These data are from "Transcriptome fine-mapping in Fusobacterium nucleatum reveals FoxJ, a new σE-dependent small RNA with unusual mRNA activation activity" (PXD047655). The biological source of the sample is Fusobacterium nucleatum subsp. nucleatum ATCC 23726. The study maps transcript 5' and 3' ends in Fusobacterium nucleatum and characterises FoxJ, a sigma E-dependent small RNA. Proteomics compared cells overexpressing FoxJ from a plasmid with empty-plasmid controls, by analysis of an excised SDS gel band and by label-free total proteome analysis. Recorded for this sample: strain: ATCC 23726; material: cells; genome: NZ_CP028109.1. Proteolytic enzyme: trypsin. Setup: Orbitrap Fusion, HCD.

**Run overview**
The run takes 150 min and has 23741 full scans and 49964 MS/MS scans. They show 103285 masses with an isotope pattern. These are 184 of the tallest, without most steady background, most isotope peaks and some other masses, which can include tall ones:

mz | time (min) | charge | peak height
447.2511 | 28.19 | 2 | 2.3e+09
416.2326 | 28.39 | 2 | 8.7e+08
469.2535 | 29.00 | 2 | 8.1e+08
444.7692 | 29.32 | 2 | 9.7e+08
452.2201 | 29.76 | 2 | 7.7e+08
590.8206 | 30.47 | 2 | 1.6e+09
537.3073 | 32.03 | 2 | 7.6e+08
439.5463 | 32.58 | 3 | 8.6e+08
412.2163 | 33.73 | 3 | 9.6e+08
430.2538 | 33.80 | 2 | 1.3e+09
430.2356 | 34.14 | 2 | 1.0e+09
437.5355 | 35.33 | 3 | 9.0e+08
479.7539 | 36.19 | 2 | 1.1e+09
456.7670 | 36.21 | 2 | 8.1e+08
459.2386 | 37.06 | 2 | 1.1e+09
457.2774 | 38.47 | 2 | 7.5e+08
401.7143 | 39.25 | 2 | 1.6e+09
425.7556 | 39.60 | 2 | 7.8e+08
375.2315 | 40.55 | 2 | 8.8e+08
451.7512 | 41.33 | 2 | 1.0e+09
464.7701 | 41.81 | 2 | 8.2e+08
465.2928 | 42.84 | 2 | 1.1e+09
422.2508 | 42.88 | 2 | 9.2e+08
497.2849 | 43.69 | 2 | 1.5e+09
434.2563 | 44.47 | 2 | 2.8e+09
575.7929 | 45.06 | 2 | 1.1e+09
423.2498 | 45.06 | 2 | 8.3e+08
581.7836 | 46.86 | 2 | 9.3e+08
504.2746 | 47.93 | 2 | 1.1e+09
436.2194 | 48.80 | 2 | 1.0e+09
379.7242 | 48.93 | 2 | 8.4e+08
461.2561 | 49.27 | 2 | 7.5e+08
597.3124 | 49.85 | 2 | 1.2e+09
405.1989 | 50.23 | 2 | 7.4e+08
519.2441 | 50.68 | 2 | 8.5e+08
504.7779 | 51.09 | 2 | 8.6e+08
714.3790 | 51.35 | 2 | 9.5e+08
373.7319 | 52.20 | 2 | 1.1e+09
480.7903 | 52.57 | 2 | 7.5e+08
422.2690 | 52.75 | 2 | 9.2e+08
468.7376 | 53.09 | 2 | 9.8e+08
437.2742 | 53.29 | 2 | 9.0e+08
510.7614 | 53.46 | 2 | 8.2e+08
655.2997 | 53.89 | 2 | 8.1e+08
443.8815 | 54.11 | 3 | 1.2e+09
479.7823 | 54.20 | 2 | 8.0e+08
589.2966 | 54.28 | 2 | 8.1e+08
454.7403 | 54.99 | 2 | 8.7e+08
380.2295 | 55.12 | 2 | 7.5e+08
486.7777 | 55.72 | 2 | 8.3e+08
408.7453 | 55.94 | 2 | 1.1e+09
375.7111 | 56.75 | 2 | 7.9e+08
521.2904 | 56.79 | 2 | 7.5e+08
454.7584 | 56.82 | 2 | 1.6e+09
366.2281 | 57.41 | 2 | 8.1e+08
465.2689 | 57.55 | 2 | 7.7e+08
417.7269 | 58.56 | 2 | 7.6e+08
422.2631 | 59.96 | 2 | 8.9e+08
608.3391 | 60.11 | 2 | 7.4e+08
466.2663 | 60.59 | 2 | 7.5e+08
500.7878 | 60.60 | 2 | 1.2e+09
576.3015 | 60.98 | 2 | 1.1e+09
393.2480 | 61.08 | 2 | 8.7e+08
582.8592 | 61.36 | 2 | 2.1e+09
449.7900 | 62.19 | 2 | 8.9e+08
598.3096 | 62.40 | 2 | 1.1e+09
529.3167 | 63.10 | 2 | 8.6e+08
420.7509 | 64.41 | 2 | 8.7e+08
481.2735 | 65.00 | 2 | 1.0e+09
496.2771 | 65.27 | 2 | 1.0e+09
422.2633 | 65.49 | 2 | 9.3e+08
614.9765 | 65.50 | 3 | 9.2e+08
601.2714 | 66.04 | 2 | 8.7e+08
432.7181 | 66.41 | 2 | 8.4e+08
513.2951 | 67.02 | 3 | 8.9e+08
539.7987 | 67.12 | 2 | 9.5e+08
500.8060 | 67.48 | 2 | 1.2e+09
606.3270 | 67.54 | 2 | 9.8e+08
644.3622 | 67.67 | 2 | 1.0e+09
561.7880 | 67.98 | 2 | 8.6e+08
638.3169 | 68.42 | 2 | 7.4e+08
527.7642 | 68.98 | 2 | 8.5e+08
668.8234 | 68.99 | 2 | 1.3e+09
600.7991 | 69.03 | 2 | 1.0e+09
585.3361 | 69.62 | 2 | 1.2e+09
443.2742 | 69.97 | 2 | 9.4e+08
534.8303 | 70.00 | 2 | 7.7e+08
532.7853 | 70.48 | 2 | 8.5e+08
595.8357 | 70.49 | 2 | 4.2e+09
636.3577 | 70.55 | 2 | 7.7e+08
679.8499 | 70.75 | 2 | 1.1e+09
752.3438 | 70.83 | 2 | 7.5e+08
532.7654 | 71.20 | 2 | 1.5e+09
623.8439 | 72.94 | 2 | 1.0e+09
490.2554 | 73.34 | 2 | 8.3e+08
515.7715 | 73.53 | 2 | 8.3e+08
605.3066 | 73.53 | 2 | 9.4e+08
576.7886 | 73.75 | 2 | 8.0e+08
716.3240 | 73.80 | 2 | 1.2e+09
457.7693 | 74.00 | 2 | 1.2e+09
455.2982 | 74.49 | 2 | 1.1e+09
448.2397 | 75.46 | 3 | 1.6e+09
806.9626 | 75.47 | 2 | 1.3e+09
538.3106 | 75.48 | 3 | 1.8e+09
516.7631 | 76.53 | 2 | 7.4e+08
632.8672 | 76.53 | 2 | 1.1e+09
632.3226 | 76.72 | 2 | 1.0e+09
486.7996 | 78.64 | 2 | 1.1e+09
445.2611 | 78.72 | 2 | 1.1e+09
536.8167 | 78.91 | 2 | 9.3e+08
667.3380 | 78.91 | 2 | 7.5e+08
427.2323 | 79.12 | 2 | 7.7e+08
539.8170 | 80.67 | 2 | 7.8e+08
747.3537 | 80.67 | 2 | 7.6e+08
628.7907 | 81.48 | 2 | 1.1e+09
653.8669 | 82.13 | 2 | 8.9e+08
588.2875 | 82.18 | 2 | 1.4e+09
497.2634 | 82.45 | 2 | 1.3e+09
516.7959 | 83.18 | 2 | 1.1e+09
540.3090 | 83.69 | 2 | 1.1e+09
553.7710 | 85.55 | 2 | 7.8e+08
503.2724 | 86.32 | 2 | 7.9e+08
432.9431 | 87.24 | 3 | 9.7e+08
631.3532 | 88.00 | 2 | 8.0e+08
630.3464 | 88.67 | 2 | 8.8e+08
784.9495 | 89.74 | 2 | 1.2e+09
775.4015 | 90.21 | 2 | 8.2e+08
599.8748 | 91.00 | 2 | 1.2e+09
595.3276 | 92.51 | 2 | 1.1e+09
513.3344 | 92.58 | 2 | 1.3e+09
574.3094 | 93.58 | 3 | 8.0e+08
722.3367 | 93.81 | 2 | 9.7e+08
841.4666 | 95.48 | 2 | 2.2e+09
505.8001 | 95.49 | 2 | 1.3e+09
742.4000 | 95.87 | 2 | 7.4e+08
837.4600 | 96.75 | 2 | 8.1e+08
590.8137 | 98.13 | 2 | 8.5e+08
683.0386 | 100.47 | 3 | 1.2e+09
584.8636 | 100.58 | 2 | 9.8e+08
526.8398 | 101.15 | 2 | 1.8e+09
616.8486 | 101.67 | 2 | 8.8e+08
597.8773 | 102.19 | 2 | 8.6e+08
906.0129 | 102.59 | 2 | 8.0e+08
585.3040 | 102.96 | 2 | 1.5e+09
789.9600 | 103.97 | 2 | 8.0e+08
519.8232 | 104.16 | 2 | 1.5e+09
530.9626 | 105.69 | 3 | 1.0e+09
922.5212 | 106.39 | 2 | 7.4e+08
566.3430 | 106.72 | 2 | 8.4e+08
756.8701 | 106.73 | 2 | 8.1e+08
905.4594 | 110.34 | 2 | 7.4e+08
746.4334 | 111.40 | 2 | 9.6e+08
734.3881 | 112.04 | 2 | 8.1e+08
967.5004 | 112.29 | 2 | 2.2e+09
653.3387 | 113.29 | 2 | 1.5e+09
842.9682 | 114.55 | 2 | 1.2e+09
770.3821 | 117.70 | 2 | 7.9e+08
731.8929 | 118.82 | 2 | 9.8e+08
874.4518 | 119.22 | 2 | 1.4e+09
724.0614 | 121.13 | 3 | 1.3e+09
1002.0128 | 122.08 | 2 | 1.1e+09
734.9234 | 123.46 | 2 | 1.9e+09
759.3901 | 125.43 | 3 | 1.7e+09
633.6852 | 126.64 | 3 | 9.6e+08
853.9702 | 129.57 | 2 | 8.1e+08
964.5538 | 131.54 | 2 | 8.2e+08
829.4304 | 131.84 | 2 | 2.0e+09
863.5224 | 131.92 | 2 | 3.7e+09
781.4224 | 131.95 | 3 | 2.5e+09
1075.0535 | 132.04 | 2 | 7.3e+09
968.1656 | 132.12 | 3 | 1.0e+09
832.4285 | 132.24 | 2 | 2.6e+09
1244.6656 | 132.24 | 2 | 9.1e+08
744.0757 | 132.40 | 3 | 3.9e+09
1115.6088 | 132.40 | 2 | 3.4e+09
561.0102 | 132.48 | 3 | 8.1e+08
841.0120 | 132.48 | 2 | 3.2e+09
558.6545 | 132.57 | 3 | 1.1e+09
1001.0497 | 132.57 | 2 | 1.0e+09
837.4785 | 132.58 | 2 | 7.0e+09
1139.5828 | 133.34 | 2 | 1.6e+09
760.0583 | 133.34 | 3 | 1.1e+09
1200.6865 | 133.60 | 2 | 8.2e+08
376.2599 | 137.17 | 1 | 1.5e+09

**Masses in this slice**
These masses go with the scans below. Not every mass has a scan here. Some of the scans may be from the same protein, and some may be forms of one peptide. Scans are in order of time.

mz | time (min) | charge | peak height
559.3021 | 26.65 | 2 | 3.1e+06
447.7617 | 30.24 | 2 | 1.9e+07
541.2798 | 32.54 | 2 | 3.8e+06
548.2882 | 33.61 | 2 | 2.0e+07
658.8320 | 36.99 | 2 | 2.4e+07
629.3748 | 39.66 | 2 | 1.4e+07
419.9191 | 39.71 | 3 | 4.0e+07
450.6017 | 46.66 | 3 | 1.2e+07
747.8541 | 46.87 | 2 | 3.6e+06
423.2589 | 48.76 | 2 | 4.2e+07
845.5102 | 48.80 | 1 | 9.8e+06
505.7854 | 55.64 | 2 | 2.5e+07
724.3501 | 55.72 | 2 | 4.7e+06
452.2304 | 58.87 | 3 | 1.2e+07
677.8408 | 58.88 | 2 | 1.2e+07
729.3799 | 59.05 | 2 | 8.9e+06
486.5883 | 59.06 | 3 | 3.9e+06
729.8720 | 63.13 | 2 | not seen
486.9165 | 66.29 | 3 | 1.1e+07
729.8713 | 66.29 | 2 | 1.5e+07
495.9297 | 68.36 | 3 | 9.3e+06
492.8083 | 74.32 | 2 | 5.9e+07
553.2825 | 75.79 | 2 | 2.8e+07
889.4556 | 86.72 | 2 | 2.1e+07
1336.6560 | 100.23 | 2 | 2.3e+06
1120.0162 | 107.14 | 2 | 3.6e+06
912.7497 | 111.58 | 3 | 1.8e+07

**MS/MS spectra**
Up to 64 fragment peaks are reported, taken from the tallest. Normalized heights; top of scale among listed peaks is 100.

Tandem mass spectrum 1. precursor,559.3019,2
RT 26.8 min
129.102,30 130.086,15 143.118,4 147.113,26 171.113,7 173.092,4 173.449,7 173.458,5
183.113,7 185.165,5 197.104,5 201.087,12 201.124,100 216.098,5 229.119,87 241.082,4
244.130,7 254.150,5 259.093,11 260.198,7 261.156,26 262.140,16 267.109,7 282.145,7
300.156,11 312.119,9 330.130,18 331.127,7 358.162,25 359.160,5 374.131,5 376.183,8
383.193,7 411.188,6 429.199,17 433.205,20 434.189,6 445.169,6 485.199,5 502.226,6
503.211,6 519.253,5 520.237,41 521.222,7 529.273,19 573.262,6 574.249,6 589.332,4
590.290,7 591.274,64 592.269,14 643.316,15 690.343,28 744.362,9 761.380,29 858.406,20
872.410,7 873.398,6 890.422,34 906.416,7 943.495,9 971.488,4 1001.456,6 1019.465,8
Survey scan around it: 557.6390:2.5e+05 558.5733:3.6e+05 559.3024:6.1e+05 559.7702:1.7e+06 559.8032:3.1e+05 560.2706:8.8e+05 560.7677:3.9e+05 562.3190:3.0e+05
Fragment assignments:
  129.102 y1-18
  130.086 y1-17
  147.113 y1
  197.104 b2-17
  260.198 y2
  529.273 b5
  589.332 y5
  643.316 b6
  744.362 b7
  858.406 b8
  943.495 a9
  971.488 b9
Assignment: GRVTN(deam)NTNLK - fairly confident, 85%; else anything else - doubtful, 15%

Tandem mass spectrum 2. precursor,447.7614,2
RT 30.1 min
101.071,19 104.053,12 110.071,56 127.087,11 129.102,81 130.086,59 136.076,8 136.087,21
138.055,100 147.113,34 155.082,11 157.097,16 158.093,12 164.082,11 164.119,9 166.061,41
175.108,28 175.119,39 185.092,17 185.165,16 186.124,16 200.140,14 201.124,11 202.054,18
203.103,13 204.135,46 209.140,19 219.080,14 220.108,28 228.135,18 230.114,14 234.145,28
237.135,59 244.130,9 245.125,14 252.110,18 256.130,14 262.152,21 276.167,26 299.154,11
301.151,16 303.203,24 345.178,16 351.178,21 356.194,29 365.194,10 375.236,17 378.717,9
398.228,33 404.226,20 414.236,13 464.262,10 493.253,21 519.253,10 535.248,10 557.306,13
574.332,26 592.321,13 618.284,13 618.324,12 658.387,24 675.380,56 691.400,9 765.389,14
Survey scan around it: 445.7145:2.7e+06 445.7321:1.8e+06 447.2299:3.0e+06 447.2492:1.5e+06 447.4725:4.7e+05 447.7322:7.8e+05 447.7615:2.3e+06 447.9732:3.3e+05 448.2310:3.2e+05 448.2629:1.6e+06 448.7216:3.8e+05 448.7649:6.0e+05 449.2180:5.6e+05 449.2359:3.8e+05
Fragment assignments:
  101.071 Q immonium
  110.071 H immonium
  129.102 y1-18
  130.086 y1-17
  147.113 y1
  186.124 y2-18
  204.135 y2
  209.140 a2
  237.135 b2
  303.203 y3
  351.178 b3
  356.194 internal NLQ
  365.194 internal HNL
  398.228 y7^2+
  414.236 y4-17
  464.262 b4
  493.253 internal HNLQ
  592.321 b5
  658.387 y6
Assignment: VHNLQVGK - confident, 99%

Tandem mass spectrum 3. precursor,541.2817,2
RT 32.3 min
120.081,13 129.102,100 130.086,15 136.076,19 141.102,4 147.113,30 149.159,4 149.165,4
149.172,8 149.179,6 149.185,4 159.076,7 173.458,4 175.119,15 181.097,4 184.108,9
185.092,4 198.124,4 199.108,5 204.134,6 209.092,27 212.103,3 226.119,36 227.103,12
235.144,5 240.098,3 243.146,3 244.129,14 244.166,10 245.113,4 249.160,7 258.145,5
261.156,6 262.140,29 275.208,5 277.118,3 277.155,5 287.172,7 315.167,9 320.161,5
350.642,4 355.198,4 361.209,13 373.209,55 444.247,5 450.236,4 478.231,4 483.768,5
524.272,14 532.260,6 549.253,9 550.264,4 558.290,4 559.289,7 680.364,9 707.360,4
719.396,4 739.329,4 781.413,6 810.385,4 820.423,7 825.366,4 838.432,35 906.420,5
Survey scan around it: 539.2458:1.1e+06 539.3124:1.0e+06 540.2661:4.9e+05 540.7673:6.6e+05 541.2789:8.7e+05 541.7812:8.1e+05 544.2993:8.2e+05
Fragment assignments:
  129.102 y1-18
  130.086 y1-17
  136.076 Y immonium
  147.113 y1
  226.119 b2-18
  227.103 b2-17
  244.129 b2
  245.113 y2-17
  258.145 internal TGV
  262.140 y2
  287.172 internal KGT
  315.167 internal GTGV
  320.161 internal GVY
  361.209 y3
  483.768 y9^2+
  524.272 y4
  558.290 b6
  680.364 y6
  781.413 y7
  820.423 b8
  838.432 y8
Assignment: DKGTGVYVDK - confident, 99%

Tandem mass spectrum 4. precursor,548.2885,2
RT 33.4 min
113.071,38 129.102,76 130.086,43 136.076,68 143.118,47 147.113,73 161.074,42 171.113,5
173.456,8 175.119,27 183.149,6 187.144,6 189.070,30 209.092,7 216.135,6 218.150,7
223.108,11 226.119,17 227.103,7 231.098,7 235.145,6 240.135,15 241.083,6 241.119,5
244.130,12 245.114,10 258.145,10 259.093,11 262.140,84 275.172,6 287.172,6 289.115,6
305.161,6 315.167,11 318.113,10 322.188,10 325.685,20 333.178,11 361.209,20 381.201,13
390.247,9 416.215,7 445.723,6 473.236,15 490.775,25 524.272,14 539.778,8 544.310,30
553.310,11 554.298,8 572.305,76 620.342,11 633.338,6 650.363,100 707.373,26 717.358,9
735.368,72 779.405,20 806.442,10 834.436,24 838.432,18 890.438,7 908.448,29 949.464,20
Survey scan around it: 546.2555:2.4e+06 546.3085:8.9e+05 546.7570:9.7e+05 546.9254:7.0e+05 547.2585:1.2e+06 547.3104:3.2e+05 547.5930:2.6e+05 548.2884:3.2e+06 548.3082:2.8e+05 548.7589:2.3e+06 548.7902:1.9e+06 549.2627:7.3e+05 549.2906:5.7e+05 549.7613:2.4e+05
Fragment assignments: none made
Assignment: not identified

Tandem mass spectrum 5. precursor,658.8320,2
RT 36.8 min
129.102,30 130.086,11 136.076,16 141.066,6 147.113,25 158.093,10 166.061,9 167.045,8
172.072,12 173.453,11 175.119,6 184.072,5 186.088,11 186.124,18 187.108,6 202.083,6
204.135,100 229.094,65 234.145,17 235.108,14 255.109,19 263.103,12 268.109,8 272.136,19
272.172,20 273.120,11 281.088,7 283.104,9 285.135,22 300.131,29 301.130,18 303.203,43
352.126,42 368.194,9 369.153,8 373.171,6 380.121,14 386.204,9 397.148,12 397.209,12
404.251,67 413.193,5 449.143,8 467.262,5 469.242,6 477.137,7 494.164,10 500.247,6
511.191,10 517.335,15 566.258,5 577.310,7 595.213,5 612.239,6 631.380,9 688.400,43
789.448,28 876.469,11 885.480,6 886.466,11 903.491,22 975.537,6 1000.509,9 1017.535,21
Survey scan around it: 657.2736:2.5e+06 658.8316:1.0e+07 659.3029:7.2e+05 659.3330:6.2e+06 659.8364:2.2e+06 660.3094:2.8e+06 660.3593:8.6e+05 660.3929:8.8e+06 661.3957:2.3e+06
Fragment assignments:
  129.102 y1-18
  130.086 y1-17
  147.113 y1
  158.093 internal NA-28
  172.072 internal GN
  186.088 internal NA
  186.124 y2-18
  187.108 y2-17
  204.135 y2
  229.094 b3
  255.109 internal NTG-18
  272.136 a4
  273.120 internal NTG
  283.104 b4-17
  300.131 b4
  303.203 y3
  386.204 internal TGNI
  397.148 b5-17
  404.251 y4
  511.191 b6-17
  517.335 y5
  612.239 b7-17
  631.380 y6
  688.400 y7
  789.448 y8
  885.480 y9-18
  886.466 y9-17
  903.491 y9
  1000.509 y10-17
  1017.535 y10
Assignment: GGNANNTGNITVGK - confident, 99%

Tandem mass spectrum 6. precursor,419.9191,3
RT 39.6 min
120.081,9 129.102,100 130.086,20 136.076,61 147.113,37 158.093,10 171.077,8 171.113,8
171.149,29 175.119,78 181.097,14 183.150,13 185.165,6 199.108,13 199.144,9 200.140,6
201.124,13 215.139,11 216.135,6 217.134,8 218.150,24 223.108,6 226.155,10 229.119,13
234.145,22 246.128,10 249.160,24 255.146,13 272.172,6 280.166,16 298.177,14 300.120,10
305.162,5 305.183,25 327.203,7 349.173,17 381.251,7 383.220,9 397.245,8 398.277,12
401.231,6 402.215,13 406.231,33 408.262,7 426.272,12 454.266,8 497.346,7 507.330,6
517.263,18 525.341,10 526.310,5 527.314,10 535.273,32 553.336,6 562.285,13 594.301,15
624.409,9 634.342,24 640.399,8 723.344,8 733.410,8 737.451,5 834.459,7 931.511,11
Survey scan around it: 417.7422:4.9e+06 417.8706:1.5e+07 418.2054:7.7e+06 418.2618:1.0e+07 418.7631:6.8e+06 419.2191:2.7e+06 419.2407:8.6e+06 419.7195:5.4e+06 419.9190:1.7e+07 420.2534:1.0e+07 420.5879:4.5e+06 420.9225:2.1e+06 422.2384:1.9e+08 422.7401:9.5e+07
Fragment assignments:
  129.102 y1-18
  130.086 y1-17
  147.113 y1
  171.149 a2
  199.144 b2
  200.140 y2-18
  201.124 y2-17
  218.150 y2
  280.166 internal PTV-18
  298.177 internal PTV
  305.183 y3
  327.203 internal KPT
  397.245 internal PTVV
  406.231 y4
  426.272 internal VKPT
  497.346 a5
  507.330 b5-18
  517.263 y5-18
  525.341 b5
  535.273 y5
  624.409 b6
  634.342 y6
  733.410 y7
  834.459 y8
  931.511 y9
Assignment: VVKPTVVETSAK - confident, 99%

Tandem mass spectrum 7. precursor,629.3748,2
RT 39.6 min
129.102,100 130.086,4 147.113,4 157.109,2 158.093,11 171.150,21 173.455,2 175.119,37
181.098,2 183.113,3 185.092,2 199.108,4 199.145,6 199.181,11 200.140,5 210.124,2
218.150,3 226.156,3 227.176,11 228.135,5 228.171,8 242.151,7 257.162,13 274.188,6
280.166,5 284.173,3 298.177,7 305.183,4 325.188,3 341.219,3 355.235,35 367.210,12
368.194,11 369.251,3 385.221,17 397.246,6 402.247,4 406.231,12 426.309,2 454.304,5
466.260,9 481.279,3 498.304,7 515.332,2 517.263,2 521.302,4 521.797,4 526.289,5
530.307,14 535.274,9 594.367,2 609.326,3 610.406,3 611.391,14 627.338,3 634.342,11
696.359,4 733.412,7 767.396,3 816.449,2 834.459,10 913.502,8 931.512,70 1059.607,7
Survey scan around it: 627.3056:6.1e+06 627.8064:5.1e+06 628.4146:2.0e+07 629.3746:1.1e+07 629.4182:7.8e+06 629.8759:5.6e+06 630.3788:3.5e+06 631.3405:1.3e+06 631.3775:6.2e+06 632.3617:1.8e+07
Same neutral mass as scan 6, in a different charge state and at about the same time. The peaks in common include that scan's y2, y3, y4, y5, y6, y7, y8 and y9.
Fragment assignments:
  129.102 y1-18
  130.086 y1-17
  147.113 y1
  171.150 a2
  199.145 b2
  200.140 y2-18
  218.150 y2
  280.166 internal PTV-18
  298.177 internal PTV
  305.183 y3
  367.210 y7^2+
  397.246 internal PTVV
  406.231 y4
  466.260 y9^2+
  517.263 y5-18
  521.302 y10-18^2+
  521.797 y10-17^2+
  526.289 internal PTVVE
  530.307 y10^2+
  535.274 y5
  627.338 internal PTVVET
  634.342 y6
  733.412 y7
  816.449 y8-18
  834.459 y8
  913.502 y9-18
  931.512 y9
  1059.607 y10
Assignment: VVKPTVVETSAK - confident, 99%

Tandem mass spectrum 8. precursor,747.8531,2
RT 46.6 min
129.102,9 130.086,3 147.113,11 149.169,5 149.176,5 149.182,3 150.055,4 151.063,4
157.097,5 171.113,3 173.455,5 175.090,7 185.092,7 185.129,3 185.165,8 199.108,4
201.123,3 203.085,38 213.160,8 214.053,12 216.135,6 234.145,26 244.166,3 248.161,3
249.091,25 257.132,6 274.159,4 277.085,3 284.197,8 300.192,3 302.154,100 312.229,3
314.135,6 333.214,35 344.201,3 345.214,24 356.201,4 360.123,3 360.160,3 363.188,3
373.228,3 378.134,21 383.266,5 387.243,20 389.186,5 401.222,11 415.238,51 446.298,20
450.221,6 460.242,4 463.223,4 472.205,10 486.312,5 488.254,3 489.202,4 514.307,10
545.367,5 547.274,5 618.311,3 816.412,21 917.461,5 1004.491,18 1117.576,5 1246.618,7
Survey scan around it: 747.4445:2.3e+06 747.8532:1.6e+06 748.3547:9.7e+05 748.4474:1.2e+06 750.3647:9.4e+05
Fragment assignments:
  129.102 y1-18
  130.086 y1-17
  147.113 y1
  185.092 b2-64
  248.161 y2
  249.091 b2
  314.135 b3-64
  345.214 y3
  360.123 b3-18
  378.134 b3
  460.242 y4
  472.205 internal PTASD
  547.274 y5
  618.311 y6
  816.412 y8
  917.461 y9
  1004.491 y10
  1117.576 y11
  1246.618 y12
Assignment: TM(ox)EISTPTASDPTK - confident, 99%

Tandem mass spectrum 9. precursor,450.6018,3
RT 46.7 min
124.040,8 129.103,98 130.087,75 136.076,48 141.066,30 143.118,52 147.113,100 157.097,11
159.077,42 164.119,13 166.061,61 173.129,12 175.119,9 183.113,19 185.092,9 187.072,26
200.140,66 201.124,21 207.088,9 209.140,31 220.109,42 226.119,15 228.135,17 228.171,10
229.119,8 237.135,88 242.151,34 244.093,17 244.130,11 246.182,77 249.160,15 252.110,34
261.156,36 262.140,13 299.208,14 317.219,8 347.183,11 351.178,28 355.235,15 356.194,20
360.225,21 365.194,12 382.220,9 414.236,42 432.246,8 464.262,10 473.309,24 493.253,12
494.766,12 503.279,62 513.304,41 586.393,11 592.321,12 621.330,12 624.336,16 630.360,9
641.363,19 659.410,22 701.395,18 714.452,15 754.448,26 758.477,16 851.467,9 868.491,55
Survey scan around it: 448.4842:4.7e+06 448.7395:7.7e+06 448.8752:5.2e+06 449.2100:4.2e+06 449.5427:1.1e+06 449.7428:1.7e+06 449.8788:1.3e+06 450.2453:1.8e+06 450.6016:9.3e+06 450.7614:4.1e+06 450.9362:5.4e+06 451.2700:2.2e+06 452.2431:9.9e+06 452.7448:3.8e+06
Relative to scan 2, this peptide measures about 455.28 Da heavier. Recurring here: scan 2's b2, b3, b4, b5 and y1. Moved by the same mass: scan 2's y2 to 659.410 (y6 here), y3 to 758.477 (y7 here).
Fragment assignments:
  129.103 y1-18
  130.087 y1-17
  147.113 y1
  209.140 a2
  228.171 y2-18
  237.135 b2
  246.182 y2
  299.208 internal VGK(me)
  351.178 b3
  356.194 internal NLQ
  365.194 internal HNL
  414.236 internal GK(me)VD
  464.262 b4
  493.253 internal HNLQ
  592.321 b5
  659.410 y6
  758.477 y7
Assignment: VHNLQVGK(me)VDVK - leaning, 75%; else VHNLQVGKVD(me)VK - doubtful, 10%; else anything else - doubtful, 15%

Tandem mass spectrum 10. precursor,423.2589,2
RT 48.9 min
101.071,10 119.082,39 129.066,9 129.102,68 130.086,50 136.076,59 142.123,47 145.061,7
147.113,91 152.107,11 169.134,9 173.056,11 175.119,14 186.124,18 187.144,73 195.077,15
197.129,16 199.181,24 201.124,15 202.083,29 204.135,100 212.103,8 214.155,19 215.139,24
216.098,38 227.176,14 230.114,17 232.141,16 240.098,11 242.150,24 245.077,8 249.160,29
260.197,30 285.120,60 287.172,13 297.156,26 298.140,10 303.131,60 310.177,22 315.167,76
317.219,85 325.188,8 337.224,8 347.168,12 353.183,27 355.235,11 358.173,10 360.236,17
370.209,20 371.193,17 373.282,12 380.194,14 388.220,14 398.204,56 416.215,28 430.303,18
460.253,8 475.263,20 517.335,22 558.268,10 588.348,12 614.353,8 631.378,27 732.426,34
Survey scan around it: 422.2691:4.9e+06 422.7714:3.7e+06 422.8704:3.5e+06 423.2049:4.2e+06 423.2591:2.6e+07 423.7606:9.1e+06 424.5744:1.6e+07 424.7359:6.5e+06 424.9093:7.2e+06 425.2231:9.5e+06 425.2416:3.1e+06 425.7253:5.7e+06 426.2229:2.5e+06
Fragment assignments:
  129.102 y1-18
  130.086 y1-17
  147.113 y1
  186.124 y2-18
  187.144 a2
  197.129 b2-18
  204.135 y2
  215.139 b2
  285.120 internal TNS-18
  297.156 internal NSL-18
  303.131 internal TNS
  315.167 internal NSL
  317.219 y3
  388.220 a4
  398.204 b4-18
  416.215 b4
  430.303 y4
  517.335 y5
  614.353 y6-17
  631.378 y6
  732.426 y7
Assignment: ITNSLIGK - confident, 99%

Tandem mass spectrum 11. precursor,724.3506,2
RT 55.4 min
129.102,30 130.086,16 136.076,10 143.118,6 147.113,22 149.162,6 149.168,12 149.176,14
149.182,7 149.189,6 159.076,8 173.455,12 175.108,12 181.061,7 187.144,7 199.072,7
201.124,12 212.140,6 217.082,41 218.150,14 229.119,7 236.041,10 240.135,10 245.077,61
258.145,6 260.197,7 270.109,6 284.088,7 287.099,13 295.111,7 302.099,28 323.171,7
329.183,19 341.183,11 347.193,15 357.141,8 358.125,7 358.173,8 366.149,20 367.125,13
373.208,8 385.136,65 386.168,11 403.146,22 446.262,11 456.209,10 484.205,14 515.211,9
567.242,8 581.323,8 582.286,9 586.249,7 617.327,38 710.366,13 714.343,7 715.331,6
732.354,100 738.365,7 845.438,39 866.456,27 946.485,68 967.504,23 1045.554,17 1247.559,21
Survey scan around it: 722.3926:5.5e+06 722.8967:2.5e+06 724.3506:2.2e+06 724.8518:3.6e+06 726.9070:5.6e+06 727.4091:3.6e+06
Fragment assignments:
  129.102 y1-18
  130.086 y1-17
  147.113 y1
  159.076 internal GT
  201.124 y2-17
  217.082 a2
  218.150 y2
  229.119 internal IN(deam)
  240.135 internal GTV-18
  245.077 b2
  258.145 internal GTV
  284.088 b3-18
  287.099 internal N(deam)GN
  302.099 b3
  329.183 y3-18
  347.193 y3
  385.136 b4-18
  386.168 internal N(deam)GNV
  403.146 b4
  446.262 y4
  484.205 b5-18
  617.327 y6
  714.343 y7-18
  732.354 y7
  845.438 y8
  946.485 y9
  1045.554 y10
Assignment: DEGTVTIN(deam)GNVEAK - confident, 99%

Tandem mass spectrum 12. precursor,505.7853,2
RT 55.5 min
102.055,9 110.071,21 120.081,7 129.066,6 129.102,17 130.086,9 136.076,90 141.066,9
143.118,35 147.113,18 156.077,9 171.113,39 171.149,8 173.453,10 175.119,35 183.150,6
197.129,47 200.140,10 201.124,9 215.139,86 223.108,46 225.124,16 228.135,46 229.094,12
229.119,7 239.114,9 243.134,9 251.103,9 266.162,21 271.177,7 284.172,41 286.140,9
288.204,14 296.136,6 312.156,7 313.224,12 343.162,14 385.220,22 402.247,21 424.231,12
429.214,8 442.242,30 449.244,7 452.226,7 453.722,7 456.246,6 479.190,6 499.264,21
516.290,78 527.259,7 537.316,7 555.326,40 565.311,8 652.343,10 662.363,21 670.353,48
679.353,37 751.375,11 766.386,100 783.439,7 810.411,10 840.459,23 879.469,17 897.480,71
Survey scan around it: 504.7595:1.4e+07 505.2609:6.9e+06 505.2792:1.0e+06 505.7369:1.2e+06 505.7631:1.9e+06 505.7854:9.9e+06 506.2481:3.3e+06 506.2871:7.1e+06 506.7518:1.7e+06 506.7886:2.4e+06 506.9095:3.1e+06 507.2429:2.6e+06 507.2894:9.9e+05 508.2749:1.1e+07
Fragment assignments:
  110.071 H immonium
  129.102 y1-18
  130.086 y1-17
  143.118 a2
  147.113 y1
  171.113 b2
  200.140 a3
  228.135 b3
  266.162 y2-18
  284.172 y2
  286.140 internal GLD
  296.136 internal GTH
  343.162 internal GGLD
  385.220 y3
  424.231 y4-18
  442.242 y4
  449.244 y9^2+
  456.246 b5
  537.316 y5-18
  555.326 y5
  652.343 y6-18
  670.353 y6
  783.439 y7
  840.459 y8
  879.469 y9-18
  897.480 y9
Assignment: LGGLDLGTHK - confident, 99%

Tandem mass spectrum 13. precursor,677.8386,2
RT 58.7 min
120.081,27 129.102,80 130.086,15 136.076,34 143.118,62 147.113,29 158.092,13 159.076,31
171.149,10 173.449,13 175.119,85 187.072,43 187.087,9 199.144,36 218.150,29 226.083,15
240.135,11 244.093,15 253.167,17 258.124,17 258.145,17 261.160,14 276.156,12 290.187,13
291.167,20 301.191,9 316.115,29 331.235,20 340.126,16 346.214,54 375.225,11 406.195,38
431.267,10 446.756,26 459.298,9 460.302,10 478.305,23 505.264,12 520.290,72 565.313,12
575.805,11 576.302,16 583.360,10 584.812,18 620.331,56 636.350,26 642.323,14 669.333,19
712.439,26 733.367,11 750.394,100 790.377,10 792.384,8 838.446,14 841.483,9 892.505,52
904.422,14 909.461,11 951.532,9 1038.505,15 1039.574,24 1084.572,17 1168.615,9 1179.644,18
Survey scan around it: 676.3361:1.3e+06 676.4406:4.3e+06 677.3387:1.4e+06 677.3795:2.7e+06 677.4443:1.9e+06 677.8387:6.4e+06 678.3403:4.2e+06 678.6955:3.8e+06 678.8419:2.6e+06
Fragment assignments:
  120.081 F immonium
  136.076 Y immonium
  158.092 y1-17
  159.076 a2
  175.119 y1
  187.072 b2
  290.187 internal FK(me)
  316.115 b3
  446.756 y7^2+
  520.290 y8^2+
  565.313 y4
  575.805 y9-18^2+
  576.302 y9-17^2+
  584.812 y9^2+
  620.331 y10^2+
  636.350 y5
  669.333 parent-17^2+
  733.367 y6-17
  750.394 y6
  790.377 b7
  892.505 y7
  904.422 b8
  1039.574 y8
  1168.615 y9
Assignment: DAEFK(me)NANYLR - fairly confident, 90%

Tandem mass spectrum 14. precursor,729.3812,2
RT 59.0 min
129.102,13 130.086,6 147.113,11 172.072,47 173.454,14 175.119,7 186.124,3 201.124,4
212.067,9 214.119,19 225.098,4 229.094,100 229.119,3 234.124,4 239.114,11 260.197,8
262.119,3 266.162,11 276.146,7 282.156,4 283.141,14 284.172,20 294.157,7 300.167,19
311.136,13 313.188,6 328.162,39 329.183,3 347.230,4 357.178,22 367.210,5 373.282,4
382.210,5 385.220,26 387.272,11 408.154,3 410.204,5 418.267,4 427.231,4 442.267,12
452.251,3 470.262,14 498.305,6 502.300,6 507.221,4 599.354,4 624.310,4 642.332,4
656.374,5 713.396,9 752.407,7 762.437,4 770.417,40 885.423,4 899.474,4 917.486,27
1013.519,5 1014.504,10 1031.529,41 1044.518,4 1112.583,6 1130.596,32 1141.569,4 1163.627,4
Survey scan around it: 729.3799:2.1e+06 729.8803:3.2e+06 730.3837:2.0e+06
Fragment assignments:
  129.102 y1-18
  130.086 y1-17
  147.113 y1
  172.072 b2
  186.124 internal VN-28
  212.067 b3-17
  214.119 internal VN
  229.094 b3
  234.124 internal NF-28
  239.114 internal TH
  262.119 internal NF
  266.162 y2-18
  284.172 y2
  300.167 a4
  311.136 b4-17
  313.188 internal VVN
  328.162 b4
  329.183 internal GGTI
  367.210 y3-18
  385.220 y3
  410.204 b5-17
  427.231 b5
  498.305 y4
  599.354 y5
  656.374 y6
  713.396 y7
  752.407 y8-18
  770.417 y8
  899.474 y9-18
  917.486 y9
  1013.519 y10-18
  1014.504 y10-17
  1031.529 y10
  1112.583 y11-18
  1130.596 y11
Assignment: NGGVVNFGGGTITHK - confident, 99%
Likely also present: GVHSNSISGTVASLK/2 at m/z 728.89, with y2 260.197, b3 294.157, y3 347.230, y4 418.267, y8 762.437, y12 1163.627

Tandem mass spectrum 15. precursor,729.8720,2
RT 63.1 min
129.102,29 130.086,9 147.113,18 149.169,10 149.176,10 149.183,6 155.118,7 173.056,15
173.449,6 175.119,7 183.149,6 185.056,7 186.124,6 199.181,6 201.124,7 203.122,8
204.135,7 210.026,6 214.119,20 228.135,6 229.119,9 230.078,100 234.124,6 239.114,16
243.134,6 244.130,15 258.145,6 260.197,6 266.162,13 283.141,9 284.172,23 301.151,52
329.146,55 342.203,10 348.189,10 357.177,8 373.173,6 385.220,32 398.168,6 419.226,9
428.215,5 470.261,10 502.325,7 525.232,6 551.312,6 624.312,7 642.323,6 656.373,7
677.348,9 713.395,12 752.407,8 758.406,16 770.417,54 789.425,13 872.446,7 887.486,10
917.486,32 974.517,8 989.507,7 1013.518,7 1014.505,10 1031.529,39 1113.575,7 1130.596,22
Against scan 14, the neutral mass is about 0.98 Da heavier. The peaks in common include scan 14's y2, y3, y6, y7, y8, y9, y10 and y11. Moved by the same mass: that scan's b2 to 173.056, b3 to 230.078, b4 to 329.146, b5 to 428.215.
Fragment assignments:
  129.102 y1-18
  130.086 y1-17
  147.113 y1
  173.056 b2
  186.124 internal VN-28
  214.119 internal VN
  230.078 b3
  239.114 internal TH
  266.162 y2-18
  284.172 y2
  301.151 a4
  329.146 b4
  385.220 y3
  428.215 b5
  525.232 b6-17
  656.373 y6
  713.395 y7
  752.407 y8-18
  770.417 y8
  917.486 y9
  1013.518 y10-18
  1014.505 y10-17
  1031.529 y10
  1113.575 y11-17
  1130.596 y11
Assignment: N(deam)GGVVNFGGGTITHK - confident, 98%

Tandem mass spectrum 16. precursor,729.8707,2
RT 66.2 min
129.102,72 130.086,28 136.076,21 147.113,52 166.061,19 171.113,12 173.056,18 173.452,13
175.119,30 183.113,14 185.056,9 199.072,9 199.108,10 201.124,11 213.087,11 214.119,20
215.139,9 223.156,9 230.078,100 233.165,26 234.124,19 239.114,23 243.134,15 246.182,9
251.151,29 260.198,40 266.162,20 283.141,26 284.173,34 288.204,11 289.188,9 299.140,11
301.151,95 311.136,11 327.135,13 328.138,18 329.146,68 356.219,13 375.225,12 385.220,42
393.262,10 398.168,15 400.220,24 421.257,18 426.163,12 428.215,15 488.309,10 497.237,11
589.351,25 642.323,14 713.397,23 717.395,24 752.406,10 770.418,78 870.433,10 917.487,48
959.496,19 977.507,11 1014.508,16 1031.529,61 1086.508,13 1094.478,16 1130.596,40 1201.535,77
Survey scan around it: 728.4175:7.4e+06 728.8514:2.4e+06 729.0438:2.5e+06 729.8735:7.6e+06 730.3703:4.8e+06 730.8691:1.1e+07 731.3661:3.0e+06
Same precursor as scan 15, but 3 min later. Shared peaks include that scan's y1, y2, y3, y7, y8, y9, y10 and y11.
Fragment assignments:
  129.102 y1-18
  130.086 y1-17
  147.113 y1
  173.056 b2
  214.119 internal GGV
  230.078 b3
  266.162 y2-18
  284.173 y2
  301.151 a4
  311.136 b4-18
  329.146 b4
  385.220 y3
  400.220 a5
  428.215 b5
  713.397 y7
  752.406 y8-18
  770.418 y8
  917.487 y9
  1014.508 y10-17
  1031.529 y10
  1130.596 y11
Assignment: N(deam)GGVVNFGGGTITHK - confident, 98%

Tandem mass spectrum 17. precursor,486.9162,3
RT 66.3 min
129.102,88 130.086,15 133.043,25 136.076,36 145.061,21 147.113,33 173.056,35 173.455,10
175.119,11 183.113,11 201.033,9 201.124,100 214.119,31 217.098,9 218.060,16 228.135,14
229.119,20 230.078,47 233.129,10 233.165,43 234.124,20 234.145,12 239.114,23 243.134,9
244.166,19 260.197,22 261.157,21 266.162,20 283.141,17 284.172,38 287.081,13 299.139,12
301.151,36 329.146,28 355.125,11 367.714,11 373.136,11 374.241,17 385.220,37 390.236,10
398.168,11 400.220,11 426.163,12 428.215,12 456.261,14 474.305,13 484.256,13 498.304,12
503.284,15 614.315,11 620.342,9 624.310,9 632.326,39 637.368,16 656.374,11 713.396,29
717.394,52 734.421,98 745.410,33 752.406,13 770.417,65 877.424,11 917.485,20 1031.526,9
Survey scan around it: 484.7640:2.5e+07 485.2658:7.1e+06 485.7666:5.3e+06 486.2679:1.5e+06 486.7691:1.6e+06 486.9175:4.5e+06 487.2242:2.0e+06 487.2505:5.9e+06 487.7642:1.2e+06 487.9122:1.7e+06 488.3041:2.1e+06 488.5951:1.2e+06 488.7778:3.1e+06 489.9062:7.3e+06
Same neutral mass as scan 16, in a different charge state and at about the same time. Shared peaks include that scan's b5, y1, y2, y3, y7, y8, y9 and y10.
Fragment assignments:
  129.102 y1-18
  130.086 y1-17
  145.061 a2
  147.113 y1
  173.056 b2
  214.119 internal GGV
  230.078 b3
  266.162 y2-18
  284.172 y2
  301.151 a4
  329.146 b4
  385.220 y3
  400.220 a5
  428.215 b5
  498.304 y4
  656.374 y6
  713.396 y7
  752.406 y8-18
  770.417 y8
  917.485 y9
  1031.526 y10
Assignment: N(deam)GGVVNFGGGTITHK - confident, 98%

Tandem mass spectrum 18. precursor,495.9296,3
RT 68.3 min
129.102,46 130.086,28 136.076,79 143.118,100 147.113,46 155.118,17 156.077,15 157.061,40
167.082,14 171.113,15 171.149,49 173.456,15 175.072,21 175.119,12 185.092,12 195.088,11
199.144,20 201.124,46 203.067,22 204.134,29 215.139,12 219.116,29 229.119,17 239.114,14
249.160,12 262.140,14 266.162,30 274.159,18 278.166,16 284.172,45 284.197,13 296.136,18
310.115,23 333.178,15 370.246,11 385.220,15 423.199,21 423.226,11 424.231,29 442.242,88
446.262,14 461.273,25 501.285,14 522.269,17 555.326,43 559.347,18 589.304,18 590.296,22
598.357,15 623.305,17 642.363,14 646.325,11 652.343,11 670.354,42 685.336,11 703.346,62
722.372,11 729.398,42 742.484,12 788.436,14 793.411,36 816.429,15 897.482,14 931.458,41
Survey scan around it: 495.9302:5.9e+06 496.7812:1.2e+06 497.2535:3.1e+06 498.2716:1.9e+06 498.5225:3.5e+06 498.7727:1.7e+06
Against scan 12, this peptide measures about 475.21 Da heavier. The peaks in common include scan 12's y1, y2, y3, y4, y5, y6 and y9. Moved by the same mass: scan 12's b2 to 646.325 (b6 here), b3 to 703.346 (b7 here), b5 to 931.458 (b9 here).
Fragment assignments:
  129.102 y1-18
  130.086 y1-17
  147.113 y1
  175.072 a2
  203.067 b2
  266.162 y2-18
  278.166 y5^2+
  284.172 y2
  296.136 internal GTH
  370.246 internal K(me)LGG
  385.220 y3
  424.231 y4-18
  442.242 y4
  555.326 y5
  589.304 b5
  642.363 y12^2+
  646.325 b6
  652.343 y6-18
  670.354 y6
  685.336 b7-18
  703.346 b7
  788.436 a8
  816.429 b8
  897.482 y9
  931.458 b9
Assignment: SDMK(me)LGGLDLGTHK - fairly confident, 85%; else anything else - doubtful, 15%

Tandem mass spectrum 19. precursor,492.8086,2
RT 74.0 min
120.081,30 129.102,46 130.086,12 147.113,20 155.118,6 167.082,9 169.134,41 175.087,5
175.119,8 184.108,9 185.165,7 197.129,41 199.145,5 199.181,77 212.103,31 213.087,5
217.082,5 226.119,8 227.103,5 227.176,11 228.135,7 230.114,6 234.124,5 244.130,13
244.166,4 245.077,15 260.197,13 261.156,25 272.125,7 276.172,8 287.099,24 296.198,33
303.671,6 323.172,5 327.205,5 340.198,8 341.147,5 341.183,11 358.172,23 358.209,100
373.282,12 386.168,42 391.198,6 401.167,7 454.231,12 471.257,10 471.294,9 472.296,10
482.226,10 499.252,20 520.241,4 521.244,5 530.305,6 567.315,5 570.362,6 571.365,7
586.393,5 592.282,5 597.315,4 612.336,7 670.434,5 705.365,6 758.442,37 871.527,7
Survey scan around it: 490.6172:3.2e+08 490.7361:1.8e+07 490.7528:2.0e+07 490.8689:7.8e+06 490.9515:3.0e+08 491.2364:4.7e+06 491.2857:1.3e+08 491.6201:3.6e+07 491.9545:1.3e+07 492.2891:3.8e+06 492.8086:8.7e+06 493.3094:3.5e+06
Fragment assignments:
  129.102 y1-18
  130.086 y1-17
  147.113 y1
  199.181 a2
  227.176 b2
  260.197 y2
  287.099 internal GDN
  327.205 internal NVI
  373.282 y3
  386.168 internal GDNV
  586.393 y5
  612.336 b6
  758.442 y7
  871.527 y8
Assignment: LIGDNVILK - confident, 99%

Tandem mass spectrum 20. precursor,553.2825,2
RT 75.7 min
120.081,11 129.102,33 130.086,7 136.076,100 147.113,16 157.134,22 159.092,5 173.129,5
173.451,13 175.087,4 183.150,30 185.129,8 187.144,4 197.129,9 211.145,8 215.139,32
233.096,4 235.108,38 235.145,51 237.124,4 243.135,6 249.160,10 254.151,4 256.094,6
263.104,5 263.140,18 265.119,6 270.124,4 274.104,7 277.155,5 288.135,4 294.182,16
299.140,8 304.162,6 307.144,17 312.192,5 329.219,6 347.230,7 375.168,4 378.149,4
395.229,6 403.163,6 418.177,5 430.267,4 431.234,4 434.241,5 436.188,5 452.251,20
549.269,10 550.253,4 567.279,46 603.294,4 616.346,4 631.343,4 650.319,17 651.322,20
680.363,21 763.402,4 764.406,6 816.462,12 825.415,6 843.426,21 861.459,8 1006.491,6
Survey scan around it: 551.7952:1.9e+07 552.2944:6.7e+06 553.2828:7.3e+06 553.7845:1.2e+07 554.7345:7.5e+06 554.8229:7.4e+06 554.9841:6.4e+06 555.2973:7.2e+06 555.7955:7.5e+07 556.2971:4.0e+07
Fragment assignments:
  120.081 F immonium
  129.102 y1-18
  130.086 y1-17
  136.076 Y immonium
  147.113 y1
  235.145 a2
  256.094 internal N(deam)GT-18
  263.140 b2
  274.104 internal N(deam)GT
  277.155 y2-17
  294.182 y2
  395.229 y3
  434.241 y4-18
  452.251 y4
  549.269 y5-18
  550.253 y5-17
  567.279 y5
  680.363 y6
  825.415 y7-18
  843.426 y7
  1006.491 y8
Assignment: VYYLN(deam)GTFK - confident, 99%

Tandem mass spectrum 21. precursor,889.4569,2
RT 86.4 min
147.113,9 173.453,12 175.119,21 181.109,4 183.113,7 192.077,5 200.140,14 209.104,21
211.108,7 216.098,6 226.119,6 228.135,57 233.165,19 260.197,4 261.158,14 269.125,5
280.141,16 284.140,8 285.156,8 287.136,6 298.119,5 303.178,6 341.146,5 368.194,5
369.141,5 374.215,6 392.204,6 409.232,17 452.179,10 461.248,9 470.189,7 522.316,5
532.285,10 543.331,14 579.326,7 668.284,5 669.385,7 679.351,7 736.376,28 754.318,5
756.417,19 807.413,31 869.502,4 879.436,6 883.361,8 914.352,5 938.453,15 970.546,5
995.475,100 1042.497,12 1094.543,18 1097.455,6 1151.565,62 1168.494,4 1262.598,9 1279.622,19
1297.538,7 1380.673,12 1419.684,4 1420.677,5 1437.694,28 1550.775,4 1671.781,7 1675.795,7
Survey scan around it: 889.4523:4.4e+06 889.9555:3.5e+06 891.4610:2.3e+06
Fragment assignments:
  175.119 y1
  200.140 a2
  211.108 b2-17
  216.098 internal SAG
  228.135 b2
  269.125 internal GTQ-18
  285.156 internal NIG
  287.136 internal GTQ
  303.178 y3
  374.215 y4
  461.248 y5
  532.285 y6
  679.351 y7
  736.376 y8
  807.413 y9
  938.453 y10
  995.475 y11
  1094.543 y12
  1151.565 y13
  1262.598 y14-17
  1279.622 y14
  1380.673 y15
  1419.684 y16-18
  1420.677 y16-17
  1437.694 y16
  1550.775 y17
Assignment: INIGTQGVGMAGFASAGAR - confident, 99%

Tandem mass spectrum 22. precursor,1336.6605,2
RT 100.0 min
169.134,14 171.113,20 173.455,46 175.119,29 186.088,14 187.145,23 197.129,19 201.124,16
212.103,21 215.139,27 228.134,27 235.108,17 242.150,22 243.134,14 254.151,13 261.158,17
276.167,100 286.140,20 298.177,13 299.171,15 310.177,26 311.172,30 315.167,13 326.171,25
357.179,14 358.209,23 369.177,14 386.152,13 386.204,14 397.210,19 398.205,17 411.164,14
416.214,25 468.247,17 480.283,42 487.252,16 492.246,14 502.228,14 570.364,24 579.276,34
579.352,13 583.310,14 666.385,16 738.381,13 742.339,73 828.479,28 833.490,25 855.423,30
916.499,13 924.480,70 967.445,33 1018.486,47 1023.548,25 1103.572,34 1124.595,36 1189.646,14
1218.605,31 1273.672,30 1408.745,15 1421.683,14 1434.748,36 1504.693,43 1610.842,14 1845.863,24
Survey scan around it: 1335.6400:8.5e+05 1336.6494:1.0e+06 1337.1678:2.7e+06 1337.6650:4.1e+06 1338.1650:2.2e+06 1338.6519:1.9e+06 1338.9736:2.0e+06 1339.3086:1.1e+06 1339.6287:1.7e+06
Fragment assignments:
  175.119 y1
  187.145 a2
  197.129 b2-18
  215.139 b2
  276.167 y2
  299.171 internal NIA
  315.167 internal SNI
  386.204 internal SNIA
  398.205 b4-18
  416.214 b4
  492.246 y4
  579.276 y5
  583.310 b6-17
  742.339 y6
  855.423 y7
  924.480 b9-17
  1018.486 y8
  1218.605 y10
  1504.693 y13
  1845.863 y16
Assignment: ITSNIANINNLGNDTVYIYSTDTR - confident, 98%
Likely also present: GIFSMGAGNVETTGNITVGSNSVGIYK/2 at m/z 1337.16, with b2 171.113, y2 310.177, y4 480.283, y5 579.352, y6 666.385, y10 1023.548, y11 1124.595, y14 1408.745, y16 1610.842

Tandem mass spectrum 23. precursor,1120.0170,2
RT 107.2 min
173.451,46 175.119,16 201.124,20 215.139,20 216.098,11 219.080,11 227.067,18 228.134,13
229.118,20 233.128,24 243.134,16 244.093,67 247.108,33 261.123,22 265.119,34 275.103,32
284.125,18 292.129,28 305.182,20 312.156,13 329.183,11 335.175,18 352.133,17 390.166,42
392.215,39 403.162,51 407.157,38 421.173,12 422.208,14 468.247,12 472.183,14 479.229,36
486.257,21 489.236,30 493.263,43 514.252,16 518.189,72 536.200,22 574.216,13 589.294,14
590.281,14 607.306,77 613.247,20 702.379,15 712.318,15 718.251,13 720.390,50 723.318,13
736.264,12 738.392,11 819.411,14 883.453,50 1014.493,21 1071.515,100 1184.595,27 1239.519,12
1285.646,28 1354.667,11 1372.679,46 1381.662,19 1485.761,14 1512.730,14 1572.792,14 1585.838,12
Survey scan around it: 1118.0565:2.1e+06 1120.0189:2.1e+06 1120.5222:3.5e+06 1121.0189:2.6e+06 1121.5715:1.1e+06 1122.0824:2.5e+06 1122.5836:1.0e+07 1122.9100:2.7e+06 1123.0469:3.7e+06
Fragment assignments:
  201.124 internal SL
  215.139 internal TI
  216.098 internal NT
  219.080 internal MS
  228.134 internal IN
  244.093 internal QD
  265.119 a2
  275.103 b2-18
  292.129 internal YQ
  305.182 y3
  329.183 internal INT
  352.133 internal GMY
  392.215 y4
  403.162 b3-18
  407.157 internal YQD
  421.173 b3
  493.263 y5
  518.189 b4-18
  536.200 b4
  589.294 y6-18
  590.281 y6-17
  607.306 y6
  702.379 y7-18
  720.390 y7
  736.264 b6-18
  883.453 y8
  1014.493 y9
  1071.515 y10
  1184.595 y11
  1285.646 y12
  1354.667 y13-18
  1372.679 y13
  1485.761 y14
  1572.792 y15
Assignment: EYQDMSLSTIGMYINTSGTK - confident, 99%

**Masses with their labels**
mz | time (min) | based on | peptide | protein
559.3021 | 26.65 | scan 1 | GRVTN(deam)NTNLK | Autotransporter domain-containing protein (D5RDX9)
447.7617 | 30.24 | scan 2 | VHNLQVGK | Autotransporter domain-containing protein (D5RDX9)
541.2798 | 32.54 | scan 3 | DKGTGVYVDK | Autotransporter domain-containing protein (D5RDX9)
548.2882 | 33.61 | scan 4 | no label | -
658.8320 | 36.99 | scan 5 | GGNANNTGNITVGK | Autotransporter domain-containing protein (D5RDX9)
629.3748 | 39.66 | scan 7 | VVKPTVVETSAK | Autotransporter domain-containing protein (D5RDX9)
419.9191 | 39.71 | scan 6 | VVKPTVVETSAK | Autotransporter domain-containing protein (D5RDX9)
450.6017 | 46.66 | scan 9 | VHNLQVGK(me)VDVK (site uncertain) | Autotransporter domain-containing protein (D5RDX9)
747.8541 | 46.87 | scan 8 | TM(ox)EISTPTASDPTK | Autotransporter domain-containing protein (D5RDX9)
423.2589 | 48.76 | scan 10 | ITNSLIGK | Autotransporter domain-containing protein (D5RDX9)
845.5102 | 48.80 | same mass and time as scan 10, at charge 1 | ITNSLIGK | Autotransporter domain-containing protein (D5RDX9)
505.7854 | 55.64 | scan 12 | LGGLDLGTHK | Autotransporter domain-containing protein (D5RDX9)
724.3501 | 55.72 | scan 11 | DEGTVTIN(deam)GNVEAK | Autotransporter domain-containing protein (D5RDX9)
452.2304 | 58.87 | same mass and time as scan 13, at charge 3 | DAEFK(me)NANYLR | Autotransporter domain-containing protein (D5RDX9)
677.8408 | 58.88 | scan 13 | DAEFK(me)NANYLR | Autotransporter domain-containing protein (D5RDX9)
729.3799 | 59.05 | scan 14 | NGGVVNFGGGTITHK | Autotransporter domain-containing protein (D5RDX9)
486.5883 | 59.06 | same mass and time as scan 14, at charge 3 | NGGVVNFGGGTITHK | Autotransporter domain-containing protein (D5RDX9)
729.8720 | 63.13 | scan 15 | N(deam)GGVVNFGGGTITHK | Autotransporter domain-containing protein (D5RDX9)
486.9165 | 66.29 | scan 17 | N(deam)GGVVNFGGGTITHK | Autotransporter domain-containing protein (D5RDX9)
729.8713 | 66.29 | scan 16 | N(deam)GGVVNFGGGTITHK | Autotransporter domain-containing protein (D5RDX9)
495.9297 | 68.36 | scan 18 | SDMK(me)LGGLDLGTHK | Autotransporter domain-containing protein (D5RDX9)
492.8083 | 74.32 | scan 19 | LIGDNVILK | Autotransporter domain-containing protein (D5RDX9)
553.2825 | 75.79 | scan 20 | VYYLN(deam)GTFK | Autotransporter domain-containing protein (D5RDX9)
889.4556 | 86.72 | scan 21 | INIGTQGVGMAGFASAGAR | Autotransporter domain-containing protein (D5RDX9)
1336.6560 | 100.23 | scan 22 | ITSNIANINNLGNDTVYIYSTDTR | Autotransporter domain-containing protein (D5RDX9)
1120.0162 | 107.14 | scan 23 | EYQDMSLSTIGMYINTSGTK | Autotransporter domain-containing protein (D5RDX9)
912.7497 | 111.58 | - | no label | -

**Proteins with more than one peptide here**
- Scans 1, 2, 3, 5, 6, 7, 8, 9, 10, 11, 12, 13, 14, 15, 16, 17, 18, 19, 20, 21, 22 and 23: 18 peptides of Autotransporter domain-containing protein (HMPREF0397_1414, D5RDX9). These scans cover residues 620-630, 727-738, 889-902, 973-987, 1061-1069, 1090-1103, 1106-1114, 1227-1245, 1364-1373, 1488-1495, 1585-1618, 1655-1682 and 1865-1896 of its 2072 residues.